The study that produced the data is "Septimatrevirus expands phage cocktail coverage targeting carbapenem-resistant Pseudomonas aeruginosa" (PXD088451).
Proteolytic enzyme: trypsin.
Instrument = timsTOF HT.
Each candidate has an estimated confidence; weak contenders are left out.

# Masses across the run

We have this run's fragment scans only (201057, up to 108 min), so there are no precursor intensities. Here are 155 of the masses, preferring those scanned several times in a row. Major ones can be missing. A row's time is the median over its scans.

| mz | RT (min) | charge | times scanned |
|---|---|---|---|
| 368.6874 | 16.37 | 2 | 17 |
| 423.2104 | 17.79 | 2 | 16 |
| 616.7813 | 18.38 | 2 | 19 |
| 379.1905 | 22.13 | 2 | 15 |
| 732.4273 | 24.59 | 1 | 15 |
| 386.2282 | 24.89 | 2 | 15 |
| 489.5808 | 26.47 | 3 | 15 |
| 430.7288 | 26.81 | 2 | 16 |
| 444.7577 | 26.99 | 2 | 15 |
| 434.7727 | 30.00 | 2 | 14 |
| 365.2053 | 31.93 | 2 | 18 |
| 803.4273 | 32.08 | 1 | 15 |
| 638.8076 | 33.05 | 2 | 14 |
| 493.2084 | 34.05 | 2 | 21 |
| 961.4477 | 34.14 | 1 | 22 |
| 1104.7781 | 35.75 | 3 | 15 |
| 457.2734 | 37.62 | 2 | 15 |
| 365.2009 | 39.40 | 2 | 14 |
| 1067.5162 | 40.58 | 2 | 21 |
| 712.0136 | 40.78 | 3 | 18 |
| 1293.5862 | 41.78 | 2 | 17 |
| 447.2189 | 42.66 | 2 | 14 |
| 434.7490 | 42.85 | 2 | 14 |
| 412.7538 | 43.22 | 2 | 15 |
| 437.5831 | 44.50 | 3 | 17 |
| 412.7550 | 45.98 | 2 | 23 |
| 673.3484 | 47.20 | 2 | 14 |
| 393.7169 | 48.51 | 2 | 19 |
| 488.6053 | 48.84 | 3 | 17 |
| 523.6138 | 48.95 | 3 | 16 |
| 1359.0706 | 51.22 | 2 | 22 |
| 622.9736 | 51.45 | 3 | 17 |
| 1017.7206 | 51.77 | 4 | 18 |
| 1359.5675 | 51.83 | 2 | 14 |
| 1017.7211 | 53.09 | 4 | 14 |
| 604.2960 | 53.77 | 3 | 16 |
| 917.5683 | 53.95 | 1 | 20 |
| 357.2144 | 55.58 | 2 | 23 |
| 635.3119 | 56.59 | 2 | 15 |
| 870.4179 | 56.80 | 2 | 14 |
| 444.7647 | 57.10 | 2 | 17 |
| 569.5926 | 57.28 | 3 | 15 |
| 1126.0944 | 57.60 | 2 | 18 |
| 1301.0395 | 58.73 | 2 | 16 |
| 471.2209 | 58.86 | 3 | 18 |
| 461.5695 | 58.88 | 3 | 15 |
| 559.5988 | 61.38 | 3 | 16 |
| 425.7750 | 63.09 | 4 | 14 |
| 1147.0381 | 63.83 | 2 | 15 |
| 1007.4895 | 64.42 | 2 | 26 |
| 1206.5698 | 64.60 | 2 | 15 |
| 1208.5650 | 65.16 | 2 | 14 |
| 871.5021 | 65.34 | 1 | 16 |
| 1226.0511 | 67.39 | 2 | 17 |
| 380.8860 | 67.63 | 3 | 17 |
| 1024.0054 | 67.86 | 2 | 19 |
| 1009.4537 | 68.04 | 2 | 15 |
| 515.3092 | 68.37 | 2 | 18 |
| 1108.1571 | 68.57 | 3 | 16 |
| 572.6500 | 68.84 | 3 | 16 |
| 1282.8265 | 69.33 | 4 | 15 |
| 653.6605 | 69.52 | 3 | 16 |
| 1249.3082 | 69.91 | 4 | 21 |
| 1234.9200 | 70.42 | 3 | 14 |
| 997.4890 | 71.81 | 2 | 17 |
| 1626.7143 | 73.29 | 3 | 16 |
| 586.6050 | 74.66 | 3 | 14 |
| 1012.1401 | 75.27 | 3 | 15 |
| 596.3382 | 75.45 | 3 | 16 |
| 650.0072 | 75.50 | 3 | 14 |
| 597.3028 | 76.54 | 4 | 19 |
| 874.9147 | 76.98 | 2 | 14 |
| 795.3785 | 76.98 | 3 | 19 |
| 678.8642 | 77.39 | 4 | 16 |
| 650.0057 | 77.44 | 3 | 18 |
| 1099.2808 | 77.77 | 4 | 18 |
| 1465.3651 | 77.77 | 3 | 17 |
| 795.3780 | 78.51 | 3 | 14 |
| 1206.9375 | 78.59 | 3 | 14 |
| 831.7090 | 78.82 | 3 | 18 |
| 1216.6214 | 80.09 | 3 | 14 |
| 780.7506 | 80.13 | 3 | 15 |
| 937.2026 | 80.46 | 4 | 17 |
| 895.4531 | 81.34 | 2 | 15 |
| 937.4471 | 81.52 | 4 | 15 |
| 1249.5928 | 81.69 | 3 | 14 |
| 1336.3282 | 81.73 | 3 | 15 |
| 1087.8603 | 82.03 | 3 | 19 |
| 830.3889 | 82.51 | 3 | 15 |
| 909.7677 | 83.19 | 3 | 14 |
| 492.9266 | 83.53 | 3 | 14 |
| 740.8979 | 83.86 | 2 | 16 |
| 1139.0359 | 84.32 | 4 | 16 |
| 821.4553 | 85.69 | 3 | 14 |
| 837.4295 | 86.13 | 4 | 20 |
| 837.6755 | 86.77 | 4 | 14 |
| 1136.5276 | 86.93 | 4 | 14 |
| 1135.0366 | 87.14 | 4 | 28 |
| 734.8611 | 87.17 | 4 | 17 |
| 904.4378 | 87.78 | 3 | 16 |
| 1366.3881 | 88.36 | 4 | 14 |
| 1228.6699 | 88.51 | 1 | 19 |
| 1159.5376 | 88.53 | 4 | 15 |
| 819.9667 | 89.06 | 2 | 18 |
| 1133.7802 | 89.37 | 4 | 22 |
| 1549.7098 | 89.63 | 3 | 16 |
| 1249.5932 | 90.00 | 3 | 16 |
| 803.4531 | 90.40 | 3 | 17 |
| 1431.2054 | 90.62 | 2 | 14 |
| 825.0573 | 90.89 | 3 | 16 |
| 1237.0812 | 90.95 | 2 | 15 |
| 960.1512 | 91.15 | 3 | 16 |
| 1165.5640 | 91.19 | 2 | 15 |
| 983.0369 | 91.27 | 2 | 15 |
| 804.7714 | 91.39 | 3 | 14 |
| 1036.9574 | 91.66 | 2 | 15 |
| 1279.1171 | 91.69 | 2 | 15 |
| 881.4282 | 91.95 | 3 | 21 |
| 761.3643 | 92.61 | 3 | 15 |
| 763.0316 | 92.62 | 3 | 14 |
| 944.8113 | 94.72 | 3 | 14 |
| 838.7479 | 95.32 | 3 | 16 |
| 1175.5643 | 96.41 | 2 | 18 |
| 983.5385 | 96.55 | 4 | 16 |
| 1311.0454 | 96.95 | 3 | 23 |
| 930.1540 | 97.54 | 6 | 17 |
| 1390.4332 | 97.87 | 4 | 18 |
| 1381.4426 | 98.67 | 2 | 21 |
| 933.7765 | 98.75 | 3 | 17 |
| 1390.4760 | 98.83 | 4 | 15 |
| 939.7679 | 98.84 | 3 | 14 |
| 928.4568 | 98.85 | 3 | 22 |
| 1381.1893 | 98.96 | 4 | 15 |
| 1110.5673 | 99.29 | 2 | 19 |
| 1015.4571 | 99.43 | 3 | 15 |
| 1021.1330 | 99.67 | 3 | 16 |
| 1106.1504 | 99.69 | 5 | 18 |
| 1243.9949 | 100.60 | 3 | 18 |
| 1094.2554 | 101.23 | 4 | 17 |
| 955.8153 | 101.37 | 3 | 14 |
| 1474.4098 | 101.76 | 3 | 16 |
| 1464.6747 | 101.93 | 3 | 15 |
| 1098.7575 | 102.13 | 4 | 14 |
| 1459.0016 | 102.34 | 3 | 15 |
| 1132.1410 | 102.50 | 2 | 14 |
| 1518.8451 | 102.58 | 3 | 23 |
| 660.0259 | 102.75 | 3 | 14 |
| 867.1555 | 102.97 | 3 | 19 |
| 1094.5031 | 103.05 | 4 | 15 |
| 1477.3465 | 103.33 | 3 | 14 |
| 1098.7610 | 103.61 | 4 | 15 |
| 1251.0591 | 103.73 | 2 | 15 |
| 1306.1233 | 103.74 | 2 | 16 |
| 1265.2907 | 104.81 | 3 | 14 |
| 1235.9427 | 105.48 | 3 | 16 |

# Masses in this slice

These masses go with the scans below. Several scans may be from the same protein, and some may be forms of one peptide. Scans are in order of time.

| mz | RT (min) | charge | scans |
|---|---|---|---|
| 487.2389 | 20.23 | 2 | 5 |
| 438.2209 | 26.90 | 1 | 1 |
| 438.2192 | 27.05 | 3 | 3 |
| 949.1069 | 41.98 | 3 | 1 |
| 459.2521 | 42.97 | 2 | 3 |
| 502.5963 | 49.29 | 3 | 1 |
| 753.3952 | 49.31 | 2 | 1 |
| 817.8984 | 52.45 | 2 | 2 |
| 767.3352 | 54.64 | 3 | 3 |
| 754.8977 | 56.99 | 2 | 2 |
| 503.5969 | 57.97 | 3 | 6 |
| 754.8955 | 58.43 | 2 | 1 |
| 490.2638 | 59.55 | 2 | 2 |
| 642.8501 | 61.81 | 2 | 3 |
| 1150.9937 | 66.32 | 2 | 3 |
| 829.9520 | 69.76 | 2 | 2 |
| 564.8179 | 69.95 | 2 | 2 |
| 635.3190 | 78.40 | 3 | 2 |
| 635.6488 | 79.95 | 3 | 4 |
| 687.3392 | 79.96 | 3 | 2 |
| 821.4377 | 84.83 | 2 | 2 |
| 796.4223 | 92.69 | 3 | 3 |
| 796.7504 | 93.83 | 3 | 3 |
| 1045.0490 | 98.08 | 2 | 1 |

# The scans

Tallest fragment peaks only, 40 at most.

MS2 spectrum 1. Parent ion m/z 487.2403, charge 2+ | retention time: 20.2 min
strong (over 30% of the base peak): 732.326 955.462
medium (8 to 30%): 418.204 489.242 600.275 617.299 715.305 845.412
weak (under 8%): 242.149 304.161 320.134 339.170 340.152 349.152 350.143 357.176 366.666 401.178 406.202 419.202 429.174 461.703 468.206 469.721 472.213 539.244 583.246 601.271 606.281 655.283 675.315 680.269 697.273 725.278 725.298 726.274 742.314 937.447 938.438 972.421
Putative peptide: QLDQANER
Confidence in the match: 99%
Lower-ranked matches: -
Interpreted peaks:
732.326 y6
489.242 y4
617.299 y5
600.275 y5-NH3
845.412 y7
715.305 y6-NH3
418.204 y3
468.206 b4-NH3
340.152 b3-NH3
539.244 b5-NH3
339.170 b3-H2O
357.176 b3
304.161 y2
366.666 y6^2
401.178 y3-NH3
429.174 internal DQAN
472.213 y4-NH3
242.149 b2

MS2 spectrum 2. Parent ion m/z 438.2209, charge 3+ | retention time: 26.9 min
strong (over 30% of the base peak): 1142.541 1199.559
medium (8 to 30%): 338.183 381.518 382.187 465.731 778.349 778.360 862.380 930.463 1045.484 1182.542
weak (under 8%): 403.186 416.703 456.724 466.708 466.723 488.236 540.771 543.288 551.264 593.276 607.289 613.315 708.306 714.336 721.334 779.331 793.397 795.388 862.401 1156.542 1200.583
Putative peptide: LGPDHSRPDYR
Confidence in the match: 99%
Lower-ranked matches: -
Interpreted peaks:
1199.559 y10
1142.541 y9
381.518 y9^3
1045.484 y8
338.183 y2
1182.542 y10-NH3
930.463 y7
465.731 y7^2
607.289 b6
593.276 internal PDHSR
793.397 y6
488.236 b9^2
456.724 y7-H2O^2

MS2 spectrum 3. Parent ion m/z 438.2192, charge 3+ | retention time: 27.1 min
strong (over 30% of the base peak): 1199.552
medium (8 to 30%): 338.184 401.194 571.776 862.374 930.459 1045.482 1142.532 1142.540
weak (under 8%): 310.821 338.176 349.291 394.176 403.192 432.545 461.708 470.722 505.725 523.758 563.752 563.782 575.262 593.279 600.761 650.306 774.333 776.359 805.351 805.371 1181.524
The same precursor as scan 2 and at about the same time. Shared peaks include scan 2's y2, y7, y8, y9 and y10.
Putative peptide: LGPDHSRPDYR
Confidence in the match: 98%
Lower-ranked matches: -
Interpreted peaks:
1199.552 y10
930.459 y7
1045.482 y8
1142.532 y9
338.184 y2
571.776 y9^2
593.279 internal PDHSR
1181.524 y10-H2O
776.359 y6-NH3
432.545 precursor-NH3^3

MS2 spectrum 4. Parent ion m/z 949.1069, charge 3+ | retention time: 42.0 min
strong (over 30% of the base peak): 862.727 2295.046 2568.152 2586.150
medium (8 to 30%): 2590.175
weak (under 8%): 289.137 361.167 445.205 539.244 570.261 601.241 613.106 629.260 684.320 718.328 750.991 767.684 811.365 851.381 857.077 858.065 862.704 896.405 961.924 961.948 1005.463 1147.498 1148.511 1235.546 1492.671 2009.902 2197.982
Putative peptide: MKQYPSTSTTVEGHTDSVGTDAYNQK
Confidence in the match: 90%
Lower-ranked matches: -
Interpreted peaks:
2568.152 y24-H2O
862.727 y24^3
2295.046 y22
2586.150 y24
2009.902 y19
2197.982 y21
1005.463 y19^2
1492.671 y14
361.167 y6-NH3^2
811.365 y15^2
1147.498 b22^2
896.405 y8
961.948 y18^2
718.328 y13^2

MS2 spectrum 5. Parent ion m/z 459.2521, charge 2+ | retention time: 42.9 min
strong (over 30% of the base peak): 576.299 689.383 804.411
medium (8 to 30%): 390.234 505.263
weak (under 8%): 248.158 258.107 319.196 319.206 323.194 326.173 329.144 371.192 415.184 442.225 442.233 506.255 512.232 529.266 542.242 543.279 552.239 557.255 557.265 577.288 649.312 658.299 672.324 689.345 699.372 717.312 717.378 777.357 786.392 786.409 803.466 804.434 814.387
Putative peptide: IDLADAATK
Confidence in the match: 99%
Lower-ranked matches: -
Interpreted peaks:
804.411 y8
689.383 y7
576.299 y6
505.263 y5
390.234 y4
786.392 y8-H2O
329.144 internal ADAA
319.196 y3
415.184 internal DLAD
258.107 internal ADA
371.192 internal LADA
248.158 y2

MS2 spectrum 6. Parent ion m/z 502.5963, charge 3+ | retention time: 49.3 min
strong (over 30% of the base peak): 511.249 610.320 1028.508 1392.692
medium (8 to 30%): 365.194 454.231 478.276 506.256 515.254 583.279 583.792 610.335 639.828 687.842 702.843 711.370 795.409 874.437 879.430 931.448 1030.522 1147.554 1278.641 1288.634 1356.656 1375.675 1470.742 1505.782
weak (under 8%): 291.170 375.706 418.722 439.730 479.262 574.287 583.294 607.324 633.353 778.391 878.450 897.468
Putative peptide: LNIHPGYTVGYGSK
Confidence in the match: 99%
Lower-ranked matches: -
Interpreted peaks:
511.249 y5
1392.692 y13
610.320 y6
1028.508 y10
1505.782 precursor
1278.641 y12
583.279 y11^2
1375.675 y13-NH3
711.370 y7
687.842 y13-H2O^2
1147.554 y11-H2O
365.194 internal NIH
478.276 b4
639.828 y12^2
931.448 y9
874.437 y8
454.231 y4
795.409 b7
879.430 b8-NH3
439.730 b8-H2O^2
574.287 y11-H2O^2
878.450 b8-H2O
291.170 y3
778.391 b7-NH3

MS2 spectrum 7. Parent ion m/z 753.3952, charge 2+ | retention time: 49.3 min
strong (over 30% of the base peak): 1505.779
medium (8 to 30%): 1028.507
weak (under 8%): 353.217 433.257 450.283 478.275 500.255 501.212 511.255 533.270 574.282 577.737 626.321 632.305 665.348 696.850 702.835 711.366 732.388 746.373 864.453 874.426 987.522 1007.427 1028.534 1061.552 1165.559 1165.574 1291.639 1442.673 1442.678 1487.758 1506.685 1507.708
Same neutral mass as scan 6, at another charge and at about the same time. Recurring here: scan 6's b4, y5, y7, y8 and y10.
Putative peptide: LNIHPGYTVGYGSK
Confidence in the match: 90%
Lower-ranked matches: -
Interpreted peaks:
1505.779 precursor
1028.507 y10
478.275 b4
450.283 a4
1165.559 y11
511.255 y5
574.282 y11-H2O^2
696.850 y13^2
874.426 y8
711.366 y7

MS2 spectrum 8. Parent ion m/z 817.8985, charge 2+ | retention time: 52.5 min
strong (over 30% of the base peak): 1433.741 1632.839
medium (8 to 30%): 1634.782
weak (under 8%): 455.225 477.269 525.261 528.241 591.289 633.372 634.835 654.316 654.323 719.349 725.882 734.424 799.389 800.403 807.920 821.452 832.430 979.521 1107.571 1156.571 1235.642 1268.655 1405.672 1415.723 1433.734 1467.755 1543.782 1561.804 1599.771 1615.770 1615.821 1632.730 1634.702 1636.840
Putative peptide: TQQSTQEIQGMIDR
Confidence in the match: 90%
Lower-ranked matches: -
Interpreted peaks:
1634.782 precursor
591.289 y5
719.349 y6
1405.672 y12
832.430 y7
528.241 b5-H2O

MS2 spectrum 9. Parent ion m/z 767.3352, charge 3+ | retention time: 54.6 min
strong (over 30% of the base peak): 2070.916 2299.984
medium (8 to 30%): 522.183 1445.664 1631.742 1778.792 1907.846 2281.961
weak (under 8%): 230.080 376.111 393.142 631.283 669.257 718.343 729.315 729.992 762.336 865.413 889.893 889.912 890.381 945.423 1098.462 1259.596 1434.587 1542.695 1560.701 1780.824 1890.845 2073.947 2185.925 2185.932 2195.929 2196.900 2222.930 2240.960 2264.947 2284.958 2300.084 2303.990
Putative peptide: NDYEFADGEKEHFYSSSFK
Confidence in the match: 99%
Lower-ranked matches: -
Interpreted peaks:
2299.984 precursor
2070.916 y17
1907.846 y16
1631.742 y14
1778.792 y15
1445.664 y12
522.183 b4
2185.932 y18
1560.701 y13
393.142 b3
889.912 y15^2
1259.596 y10
230.080 b2
718.343 y6
945.423 y16-H2O^2
1890.845 y16-NH3
865.413 y7
669.257 b5
729.315 y18^3
1542.695 y13-H2O
376.111 b3-NH3

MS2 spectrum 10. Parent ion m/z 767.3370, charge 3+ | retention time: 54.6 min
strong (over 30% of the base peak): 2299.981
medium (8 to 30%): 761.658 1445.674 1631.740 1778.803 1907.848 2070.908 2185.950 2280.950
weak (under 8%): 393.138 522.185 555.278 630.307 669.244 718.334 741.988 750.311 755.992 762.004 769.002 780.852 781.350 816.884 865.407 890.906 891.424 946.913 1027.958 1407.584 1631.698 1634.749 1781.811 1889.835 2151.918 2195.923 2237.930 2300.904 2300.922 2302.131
Same precursor as scan 9 and at about the same time. Recurring here: that scan's y6, y7, y12, y14, y15, y16, y17 and y18.
Putative peptide: NDYEFADGEKEHFYSSSFK
Confidence in the match: 99%
Lower-ranked matches: -
Interpreted peaks:
2299.981 precursor
2070.908 y17
1907.848 y16
1778.803 y15
761.658 precursor-NH3^3
1631.740 y14
2185.950 y18
1445.674 y12
522.185 b4
1889.835 y16-H2O
781.350 y13^2 M+1
393.138 b3
780.852 y13^2
865.407 y7
555.278 y5
718.334 y6
630.307 y10^2
669.244 b5

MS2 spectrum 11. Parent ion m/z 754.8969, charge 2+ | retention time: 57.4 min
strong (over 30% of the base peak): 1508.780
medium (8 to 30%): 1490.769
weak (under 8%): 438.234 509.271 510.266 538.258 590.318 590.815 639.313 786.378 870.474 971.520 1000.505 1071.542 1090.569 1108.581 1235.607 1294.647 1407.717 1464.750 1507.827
Putative peptide: TLDAHTFTLAYQK
Confidence in the match: 99%
Lower-ranked matches: -
Interpreted peaks:
1508.780 precursor
1294.647 y11
1108.581 y9
870.474 y7
1071.542 b10
438.234 y3
1407.717 y12
538.258 b5
786.378 b7
1000.505 b9
639.313 b6
1090.569 y9-H2O
971.520 y8
509.271 y4
510.266 a5
590.318 y10^2

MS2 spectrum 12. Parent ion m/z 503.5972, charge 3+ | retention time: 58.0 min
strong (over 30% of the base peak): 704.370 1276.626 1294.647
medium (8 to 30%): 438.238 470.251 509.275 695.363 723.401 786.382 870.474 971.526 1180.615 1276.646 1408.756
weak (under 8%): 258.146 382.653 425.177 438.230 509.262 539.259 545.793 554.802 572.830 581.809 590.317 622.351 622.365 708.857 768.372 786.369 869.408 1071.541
The same neutral mass as scan 11, at another charge. The peaks in common include scan 11's b7, b10, y3, y4, y7, y8, y10^2 and y11.
Putative peptide: TLDAHTFTLAYQK
Confidence in the match: 99%
Lower-ranked matches: -
Interpreted peaks:
1294.647 y11
704.370 y12^2
1276.626 y11-H2O
870.474 y7
695.363 y12-H2O^2
723.401 y6
438.238 y3
786.382 b7
509.275 y4
971.526 y8
545.793 y9-H2O^2
554.802 y9^2
622.351 y5
425.177 internal DAHT
768.372 b7-H2O
869.408 b8-H2O
590.317 y10^2
581.809 y10-NH3^2
258.146 y2-NH3
1071.541 b10

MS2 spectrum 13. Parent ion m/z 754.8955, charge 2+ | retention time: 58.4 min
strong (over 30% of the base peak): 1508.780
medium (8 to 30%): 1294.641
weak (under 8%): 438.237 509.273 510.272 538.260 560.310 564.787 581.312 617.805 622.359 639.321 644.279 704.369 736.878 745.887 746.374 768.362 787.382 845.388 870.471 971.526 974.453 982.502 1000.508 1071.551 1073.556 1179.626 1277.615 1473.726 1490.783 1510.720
Same precursor as scan 11. Recurring here: that scan's b6, b9, b10, y3, y4, y7, y8 and y11.
Putative peptide: TLDAHTFTLAYQK
Confidence in the match: 99%
Lower-ranked matches: -
Interpreted peaks:
1508.780 precursor
1294.641 y11
971.526 y8
745.887 precursor-H2O^2
1179.626 y10
510.272 a5
1071.551 b10
870.471 y7
1277.615 y11-NH3
538.260 b5
746.374 precursor-NH3^2
509.273 y4
622.359 y5
768.362 b7-H2O
639.321 b6
1000.508 b9
581.312 y10-H2O^2
617.805 b11^2
438.237 y3
704.369 y12^2
982.502 b9-H2O

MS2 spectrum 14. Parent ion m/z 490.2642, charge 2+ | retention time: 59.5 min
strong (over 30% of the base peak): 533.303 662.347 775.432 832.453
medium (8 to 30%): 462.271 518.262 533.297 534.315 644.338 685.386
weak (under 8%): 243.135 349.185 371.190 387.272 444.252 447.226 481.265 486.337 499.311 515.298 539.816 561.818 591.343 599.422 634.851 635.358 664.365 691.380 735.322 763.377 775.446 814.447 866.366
Putative peptide: FGLEALSSR
Confidence in the match: 99%
Lower-ranked matches: -
Interpreted peaks:
662.347 y6
832.453 y8
533.303 y5
775.432 y7
462.271 y4
644.338 y6-H2O
518.262 b5
349.185 y3
447.226 b4
243.135 internal LE
371.190 internal GLEA
481.265 precursor-H2O^2
515.298 y5-H2O
814.447 y8-H2O
444.252 y4-H2O

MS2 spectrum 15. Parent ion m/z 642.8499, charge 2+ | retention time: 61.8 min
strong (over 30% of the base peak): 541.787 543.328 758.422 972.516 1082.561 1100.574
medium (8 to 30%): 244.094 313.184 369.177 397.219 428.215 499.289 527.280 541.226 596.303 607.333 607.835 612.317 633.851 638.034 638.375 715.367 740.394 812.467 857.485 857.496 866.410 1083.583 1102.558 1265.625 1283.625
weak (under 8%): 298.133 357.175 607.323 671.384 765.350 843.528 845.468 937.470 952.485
Putative peptide: ALQDVSQPWLK
Confidence in the match: 99%
Lower-ranked matches: -
Interpreted peaks:
1082.561 y9-H2O
543.328 y4
1100.574 y9
972.516 y8
758.422 y6
541.787 y9-H2O^2
428.215 b4
857.485 y7
527.280 b5
499.289 a5
633.851 precursor-H2O^2
313.184 b3
607.835 y10^2 M+1
244.094 internal QD
596.303 b6-H2O
607.333 y10^2
671.384 y5
357.175 internal LQD

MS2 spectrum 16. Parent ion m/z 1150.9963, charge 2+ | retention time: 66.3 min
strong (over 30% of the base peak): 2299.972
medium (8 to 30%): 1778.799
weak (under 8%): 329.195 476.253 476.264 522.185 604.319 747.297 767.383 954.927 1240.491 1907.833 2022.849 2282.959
Putative peptide: NDYEFADGEKEHFYSSSFK via the M+1 peak
Confidence in the match: 60%
Lower-ranked matches: -
Interpreted peaks:
2299.972 precursor
1778.799 y15
1907.833 y16
522.185 b4

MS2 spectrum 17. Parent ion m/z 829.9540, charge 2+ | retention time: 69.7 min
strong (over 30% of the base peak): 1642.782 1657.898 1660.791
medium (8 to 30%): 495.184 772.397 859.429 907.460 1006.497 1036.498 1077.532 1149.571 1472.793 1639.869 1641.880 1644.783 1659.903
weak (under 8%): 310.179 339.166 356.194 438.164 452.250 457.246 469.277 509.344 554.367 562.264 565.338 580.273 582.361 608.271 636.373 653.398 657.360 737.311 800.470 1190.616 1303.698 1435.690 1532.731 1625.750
Putative peptide: QAGVLIAFSPEQTAAR
Confidence in the match: 90%
Lower-ranked matches: -
Interpreted peaks:
1077.532 y10
859.429 y8
772.397 y7
1006.497 y9
469.277 b5
452.250 b5-NH3
1190.616 y11
1303.698 y12
356.194 b4
582.361 b6
653.398 b7
800.470 b8
565.338 b6-NH3
636.373 b7-NH3
339.166 b4-NH3
554.367 a6
Another precursor seems to contribute: QPNDGIESYSLFYK (2+, m/z 830.90): y2 310.179, y3 457.246, y5 657.360, y7 907.460, y8 1036.498, y13 1532.731

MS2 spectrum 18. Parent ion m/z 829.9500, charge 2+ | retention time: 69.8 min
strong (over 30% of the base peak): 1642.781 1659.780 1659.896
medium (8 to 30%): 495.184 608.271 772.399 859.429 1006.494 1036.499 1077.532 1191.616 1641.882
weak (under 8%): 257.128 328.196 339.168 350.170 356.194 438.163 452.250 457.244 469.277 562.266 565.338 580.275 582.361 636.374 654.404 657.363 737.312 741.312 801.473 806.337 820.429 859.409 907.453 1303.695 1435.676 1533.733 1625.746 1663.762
Same precursor as scan 17 and at about the same time. Recurring here: scan 17's b4, b5, b6, y7, y8, y9, y10 and y12.
Putative peptide: QAGVLIAFSPEQTAAR
Confidence in the match: 90%
Lower-ranked matches: -
Interpreted peaks:
1077.532 y10
1006.494 y9
859.429 y8
772.399 y7
469.277 b5
636.374 b7-NH3
1303.695 y12
356.194 b4
582.361 b6
565.338 b6-NH3
328.196 a4
339.168 b4-NH3
452.250 b5-NH3
257.128 b3
Another precursor seems to contribute: QPNDGIESYSLFYK (2+, m/z 830.90): y3 457.244, y5 657.363, y6 820.429, y7 907.453, y8 1036.499, y12 1435.676

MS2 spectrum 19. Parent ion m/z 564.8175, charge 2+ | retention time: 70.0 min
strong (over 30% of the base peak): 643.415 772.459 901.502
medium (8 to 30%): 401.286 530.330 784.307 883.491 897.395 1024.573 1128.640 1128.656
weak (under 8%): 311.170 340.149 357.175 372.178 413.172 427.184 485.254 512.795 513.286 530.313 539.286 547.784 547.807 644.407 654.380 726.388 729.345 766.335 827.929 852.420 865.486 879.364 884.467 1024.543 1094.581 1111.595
Putative peptide: NLEELELIR
Confidence in the match: 95%
Lower-ranked matches: -
Interpreted peaks:
901.502 y7
772.459 y6
643.415 y5
530.330 y4
883.491 y7-H2O
401.286 y3
357.175 b3
884.467 y7-NH3
372.178 internal LEE
340.149 b3-NH3

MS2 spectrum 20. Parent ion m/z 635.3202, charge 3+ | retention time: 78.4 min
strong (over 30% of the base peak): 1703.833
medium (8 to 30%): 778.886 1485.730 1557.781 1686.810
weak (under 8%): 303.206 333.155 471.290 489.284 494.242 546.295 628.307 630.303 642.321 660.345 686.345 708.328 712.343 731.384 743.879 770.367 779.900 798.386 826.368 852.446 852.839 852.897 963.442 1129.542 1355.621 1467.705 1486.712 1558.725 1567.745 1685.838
Putative peptide: TVFANLEHNFANGWVGK
Confidence in the match: 99%
Lower-ranked matches: -
Interpreted peaks:
1703.833 y15
778.886 y14^2
1485.730 y13
1686.810 y15-NH3
1129.542 y10
489.284 y4
1467.705 y13-H2O
770.367 y14-NH3^2
1685.838 y15-H2O
333.155 internal FAN
686.345 y12^2
303.206 y3
731.384 y7
546.295 y5
660.345 y6
708.328 b13^2

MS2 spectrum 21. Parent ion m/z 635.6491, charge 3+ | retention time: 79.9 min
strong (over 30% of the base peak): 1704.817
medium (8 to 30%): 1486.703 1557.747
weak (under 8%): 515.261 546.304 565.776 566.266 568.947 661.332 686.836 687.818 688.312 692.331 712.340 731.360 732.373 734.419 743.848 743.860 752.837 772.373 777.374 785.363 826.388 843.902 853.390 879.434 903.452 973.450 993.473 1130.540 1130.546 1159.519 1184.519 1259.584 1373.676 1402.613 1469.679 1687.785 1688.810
Relative to scan 20, this peptide measures about 0.99 Da heavier. The peaks in common include that scan's y5. Moved by the same mass, divided by the ion's charge: scan 20's y6 to 661.332, y7 to 732.373, y10 to 1130.540, y12^2 to 686.836, y13 to 1486.703.
Putative peptide: TVFANLEHNFAN[Deamidated]GWVGK
Confidence in the match: 99%
Lower-ranked matches: -
Interpreted peaks:
1704.817 y15
1557.747 y14
1486.703 y13
546.304 y5
743.860 y13^2
1687.785 y15-NH3
1259.584 y11
843.902 y15-H2O^2
686.836 y12^2
732.373 y7
879.434 y8
993.473 y9
568.947 y15^3
565.776 y10^2
1469.679 y13-NH3
1130.540 y10
661.332 y6
515.261 b5-H2O

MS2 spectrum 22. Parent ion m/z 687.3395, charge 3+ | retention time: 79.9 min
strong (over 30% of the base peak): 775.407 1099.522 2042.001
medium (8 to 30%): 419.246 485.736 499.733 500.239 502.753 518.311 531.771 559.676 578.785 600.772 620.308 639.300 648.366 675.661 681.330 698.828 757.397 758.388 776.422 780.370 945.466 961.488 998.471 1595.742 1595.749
Putative peptide: GGHVQTFAEATWQEVMLR
Confidence in the match: 90%
Lower-ranked matches: -
Interpreted peaks:
775.407 y6
1099.522 b11
419.246 y3
998.471 b10
518.311 y4
757.397 y6-H2O
681.330 precursor-H2O^3
961.488 y7
758.388 y6-NH3
531.771 y8^2
698.828 b13-NH3^2
780.370 b8-H2O
499.733 b10^2

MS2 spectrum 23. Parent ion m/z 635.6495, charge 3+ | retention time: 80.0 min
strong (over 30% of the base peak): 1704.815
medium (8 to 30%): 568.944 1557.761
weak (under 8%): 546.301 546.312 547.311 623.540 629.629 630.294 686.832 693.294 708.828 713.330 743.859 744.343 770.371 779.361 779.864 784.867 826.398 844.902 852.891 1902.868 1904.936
The same precursor as scan 21 and at about the same time. Shared peaks include scan 21's y5, y12^2, y13^2, y14, y15 and y15^3.
Putative peptide: TVFANLEHNFAN[Deamidated]GWVGK
Confidence in the match: 70%
Lower-ranked matches: TVFANLEHN[Deamidated]FANGWVGK, probability 15%
The fragments leave the site open.
Interpreted peaks under the best match:
1704.815 y15
1557.761 y14
568.944 y15^3
743.859 y13^2
1904.936 precursor
686.832 y12^2
546.301 y5
770.371 y14-H2O^2
708.828 b13^2
630.294 y11^2
779.361 y14^2

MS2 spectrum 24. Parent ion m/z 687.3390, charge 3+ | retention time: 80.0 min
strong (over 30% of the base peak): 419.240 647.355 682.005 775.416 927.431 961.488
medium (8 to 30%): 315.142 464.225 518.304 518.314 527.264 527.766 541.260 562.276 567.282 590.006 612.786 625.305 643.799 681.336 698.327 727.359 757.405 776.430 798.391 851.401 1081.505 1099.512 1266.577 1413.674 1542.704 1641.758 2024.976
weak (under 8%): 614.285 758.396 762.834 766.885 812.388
Same precursor as scan 22 and at about the same time. Recurring here: scan 22's b11, y3, y4, y6 and y7.
Putative peptide: GGHVQTFAEATWQEVMLR
Confidence in the match: 90%
Lower-ranked matches: -
Interpreted peaks:
775.416 y6
647.355 y5
961.488 y7
419.240 y3
927.431 b9
518.314 y4
681.336 precursor-H2O^3
1641.758 b15
1542.704 b14
1413.674 b13
1099.512 b11
1081.505 b11-H2O
798.391 b8
464.225 b9^2
567.282 y9^2
727.359 b7
562.276 b6-H2O
757.405 y6-H2O
541.260 b11-H2O^2
698.327 b13-H2O^2
762.834 b14-H2O^2
758.396 y6-NH3
812.388 b15-H2O^2

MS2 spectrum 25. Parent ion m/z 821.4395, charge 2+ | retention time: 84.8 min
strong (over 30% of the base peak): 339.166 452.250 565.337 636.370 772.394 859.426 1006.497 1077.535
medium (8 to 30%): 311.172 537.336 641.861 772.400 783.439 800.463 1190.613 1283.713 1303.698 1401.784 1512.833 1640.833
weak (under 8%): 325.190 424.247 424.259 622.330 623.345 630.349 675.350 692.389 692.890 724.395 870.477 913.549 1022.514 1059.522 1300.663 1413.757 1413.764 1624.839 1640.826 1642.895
Against scan 18, this peptide measures about 17.02 Da lighter. Recurring here: that scan's y7, y8, y9, y10 and y12. Moved by the same mass: scan 18's b4 to 339.166, b5 to 452.250, b6 to 565.337.
Putative peptide: [Gln->pyro-Glu]-QAGVLIAFSPEQTAAR
Confidence in the match: 90%
Lower-ranked matches: -
Interpreted peaks:
452.250 b5
1077.535 y10
565.337 b6
859.426 y8
1006.497 y9
339.166 b4
636.370 b7
772.394 y7
1190.613 y11
311.172 a4
537.336 a6
783.439 b8
1303.698 y12
1512.833 y15-H2O
1059.522 y10-H2O
870.477 b9
424.259 a5
692.890 y13-H2O^2
675.350 y6

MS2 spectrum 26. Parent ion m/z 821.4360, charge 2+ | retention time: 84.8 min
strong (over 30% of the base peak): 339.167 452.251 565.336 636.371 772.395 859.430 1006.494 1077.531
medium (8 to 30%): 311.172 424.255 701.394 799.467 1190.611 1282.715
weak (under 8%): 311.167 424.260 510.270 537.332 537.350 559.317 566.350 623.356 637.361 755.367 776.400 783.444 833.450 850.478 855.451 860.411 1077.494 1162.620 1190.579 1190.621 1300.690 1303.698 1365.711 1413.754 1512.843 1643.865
Same precursor as scan 25 and at about the same time. Recurring here: scan 25's b7, b8, y7, y8, y9, y10, y11 and y12.
Putative peptide: [Gln->pyro-Glu]-QAGVLIAFSPEQTAAR
Confidence in the match: 90%
Lower-ranked matches: -
Interpreted peaks:
452.251 b5
1077.531 y10
565.336 b6
1006.494 y9
859.430 y8
772.395 y7
339.167 b4
636.371 b7
311.172 a4
424.255 a5
783.444 b8
1190.621 y11
1303.698 y12
755.367 y7-NH3

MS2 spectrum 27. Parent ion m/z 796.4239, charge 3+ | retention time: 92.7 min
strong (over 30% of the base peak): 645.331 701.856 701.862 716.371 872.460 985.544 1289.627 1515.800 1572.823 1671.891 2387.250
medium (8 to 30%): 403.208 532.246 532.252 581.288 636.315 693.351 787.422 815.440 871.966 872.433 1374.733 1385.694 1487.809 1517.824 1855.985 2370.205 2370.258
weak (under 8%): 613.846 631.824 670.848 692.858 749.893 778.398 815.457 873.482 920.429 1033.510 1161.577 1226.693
Putative peptide: EFFRDPQLQQLIGVALENNR
Confidence in the match: 99%
Lower-ranked matches: -
Interpreted peaks:
872.460 y8
2387.250 precursor
1515.800 b12
1289.627 b10
716.371 y6
1671.891 b14
985.544 y9
701.862 b11^2
645.331 y5
1572.823 b13
871.966 b15^2
1385.694 b11-NH3
532.246 y4
815.440 y7
581.288 b9^2
1487.809 a12
693.351 b11-NH3^2
636.315 b10-H2O^2
403.208 y3
749.893 b12-NH3^2
613.846 y11^2
1033.510 b8
778.398 b13-NH3^2
692.858 b11-H2O^2
1161.577 b9
1226.693 y11
920.429 b7

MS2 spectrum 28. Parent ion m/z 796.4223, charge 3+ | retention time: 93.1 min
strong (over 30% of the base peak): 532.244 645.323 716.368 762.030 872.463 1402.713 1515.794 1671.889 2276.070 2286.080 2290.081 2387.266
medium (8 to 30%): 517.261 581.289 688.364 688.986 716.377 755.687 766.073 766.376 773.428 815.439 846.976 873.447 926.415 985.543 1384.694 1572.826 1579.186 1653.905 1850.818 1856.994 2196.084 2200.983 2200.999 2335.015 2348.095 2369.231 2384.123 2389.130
The same precursor as scan 27 and at about the same time. Recurring here: that scan's b13, b14, y4, y5, y6, y7, y8 and y9.
Putative peptide: EFFRDPQLQQLIGVALENNR
Confidence in the match: 90%
Lower-ranked matches: -
Interpreted peaks:
1402.713 b11
1515.794 b12
872.463 y8
645.323 y5
532.244 y4
716.368 y6
1671.889 b14
985.543 y9
1572.826 b13
815.439 y7
581.289 b9^2
1384.694 b11-H2O
846.976 y15^2
2196.084 b19-NH3
517.261 b8^2

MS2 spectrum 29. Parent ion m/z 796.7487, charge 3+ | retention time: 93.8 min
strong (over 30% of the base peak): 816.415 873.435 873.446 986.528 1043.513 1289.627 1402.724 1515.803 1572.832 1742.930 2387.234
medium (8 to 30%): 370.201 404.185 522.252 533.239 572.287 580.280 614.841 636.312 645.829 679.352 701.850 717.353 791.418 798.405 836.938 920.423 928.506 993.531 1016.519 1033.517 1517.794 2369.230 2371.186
Compared with scan 27, this peptide measures about 0.97 Da heavier. Shared peaks include that scan's b7, b8, b10, b11^2, b12 and b13. Shifted by that mass: that scan's y3 to 404.185, y6 to 717.353, y7 to 816.415, y8 to 873.446, y9 to 986.528.
Putative peptide: EFFRDPQLQQLIGVALENN[Deamidated]R
Confidence in the match: 60%
Lower-ranked matches: EFFRDPQLQQLIGVALEN[Deamidated]NR, probability 35%
The fragments leave the site open.
Interpreted peaks under the best match:
1402.724 b11
873.446 y8
1515.803 b12
1289.627 b10
1742.930 b15
1572.832 b13
986.528 y9
816.415 y7
717.353 y6
404.185 y3
701.850 b11^2
636.312 b10-H2O^2
580.280 b4
572.287 b9-H2O^2
798.405 y7-H2O
928.506 b16^2
920.423 b7
1033.517 b8
533.239 y4

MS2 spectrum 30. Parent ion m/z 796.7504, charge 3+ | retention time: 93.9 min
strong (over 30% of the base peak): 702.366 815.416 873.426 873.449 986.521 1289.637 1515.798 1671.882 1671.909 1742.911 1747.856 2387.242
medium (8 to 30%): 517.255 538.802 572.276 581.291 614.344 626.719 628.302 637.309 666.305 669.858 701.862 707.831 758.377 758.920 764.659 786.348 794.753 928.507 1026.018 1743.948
Putative peptide: EFFRDPQLQQLIGVALENN[Deamidated]R
Confidence in the match: 45%
Lower-ranked matches: EFFRDPQLQQLIGVALEN[Deamidated]NR, probability 30%; EFFRDPQLQQLIGVALENNR[Deamidated], probability 10%
The fragments leave the site open.
Interpreted peaks under the best match:
1289.637 b10
873.449 y8
1742.911 b15
986.521 y9
1671.882 b14
1515.798 b12
701.862 b11^2
581.291 b9^2
517.255 b8^2
572.276 b9-H2O^2
669.858 y12-NH3^2
614.344 y11^2
628.302 y5-H2O
928.507 b16^2

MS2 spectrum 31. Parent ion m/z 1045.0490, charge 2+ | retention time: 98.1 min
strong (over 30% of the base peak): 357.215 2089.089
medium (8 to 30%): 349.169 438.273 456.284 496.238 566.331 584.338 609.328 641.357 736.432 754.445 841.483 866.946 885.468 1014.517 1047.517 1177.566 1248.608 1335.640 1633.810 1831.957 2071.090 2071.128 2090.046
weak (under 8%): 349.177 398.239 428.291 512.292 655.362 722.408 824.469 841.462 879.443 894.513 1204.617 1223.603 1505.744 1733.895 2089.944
Putative peptide: ASVVVQGLSAYEYILFDSK
Confidence in the match: 99%
Lower-ranked matches: -
Interpreted peaks:
2089.089 precursor
357.215 b4
456.284 b5
754.445 b8
609.328 y5
584.338 b6
736.432 b8-H2O
885.468 y7
1335.640 y11
1633.810 y14
841.483 b9
496.238 y4
641.357 b7
1248.608 y10
349.169 y3
1014.517 y8
438.273 b5-H2O
566.331 b6-H2O
1831.957 y16
1177.566 y9
866.946 y15^2
398.239 internal VQGL
894.513 b10-H2O
722.408 y6
1505.744 y13
1204.617 b12

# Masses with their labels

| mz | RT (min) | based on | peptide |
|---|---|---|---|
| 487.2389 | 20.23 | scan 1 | QLDQANER |
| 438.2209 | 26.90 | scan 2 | LGPDHSRPDYR |
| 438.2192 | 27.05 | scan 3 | LGPDHSRPDYR |
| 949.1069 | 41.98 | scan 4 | MKQYPSTSTTVEGHTDSVGTDAYNQK |
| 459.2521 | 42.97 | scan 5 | IDLADAATK |
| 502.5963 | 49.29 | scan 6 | LNIHPGYTVGYGSK |
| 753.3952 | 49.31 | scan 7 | LNIHPGYTVGYGSK |
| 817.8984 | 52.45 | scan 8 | TQQSTQEIQGMIDR |
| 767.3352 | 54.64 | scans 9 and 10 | NDYEFADGEKEHFYSSSFK |
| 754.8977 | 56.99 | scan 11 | TLDAHTFTLAYQK |
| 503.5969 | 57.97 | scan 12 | TLDAHTFTLAYQK |
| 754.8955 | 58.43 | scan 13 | TLDAHTFTLAYQK |
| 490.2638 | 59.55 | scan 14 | FGLEALSSR |
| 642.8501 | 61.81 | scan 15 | ALQDVSQPWLK |
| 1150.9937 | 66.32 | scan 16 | NDYEFADGEKEHFYSSSFK via the M+1 peak (uncertain) |
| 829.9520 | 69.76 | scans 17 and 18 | QAGVLIAFSPEQTAAR |
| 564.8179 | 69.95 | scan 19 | NLEELELIR |
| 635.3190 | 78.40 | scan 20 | TVFANLEHNFANGWVGK |
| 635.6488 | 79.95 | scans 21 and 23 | TVFANLEHNFAN[Deamidated]GWVGK |
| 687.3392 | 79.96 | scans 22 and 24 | GGHVQTFAEATWQEVMLR |
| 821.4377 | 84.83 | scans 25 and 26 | [Gln->pyro-Glu]-QAGVLIAFSPEQTAAR |
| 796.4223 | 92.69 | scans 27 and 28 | EFFRDPQLQQLIGVALENNR |
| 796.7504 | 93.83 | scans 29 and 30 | EFFRDPQLQQLIGVALENN[Deamidated]R (site uncertain) |
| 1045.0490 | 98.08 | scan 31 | ASVVVQGLSAYEYILFDSK |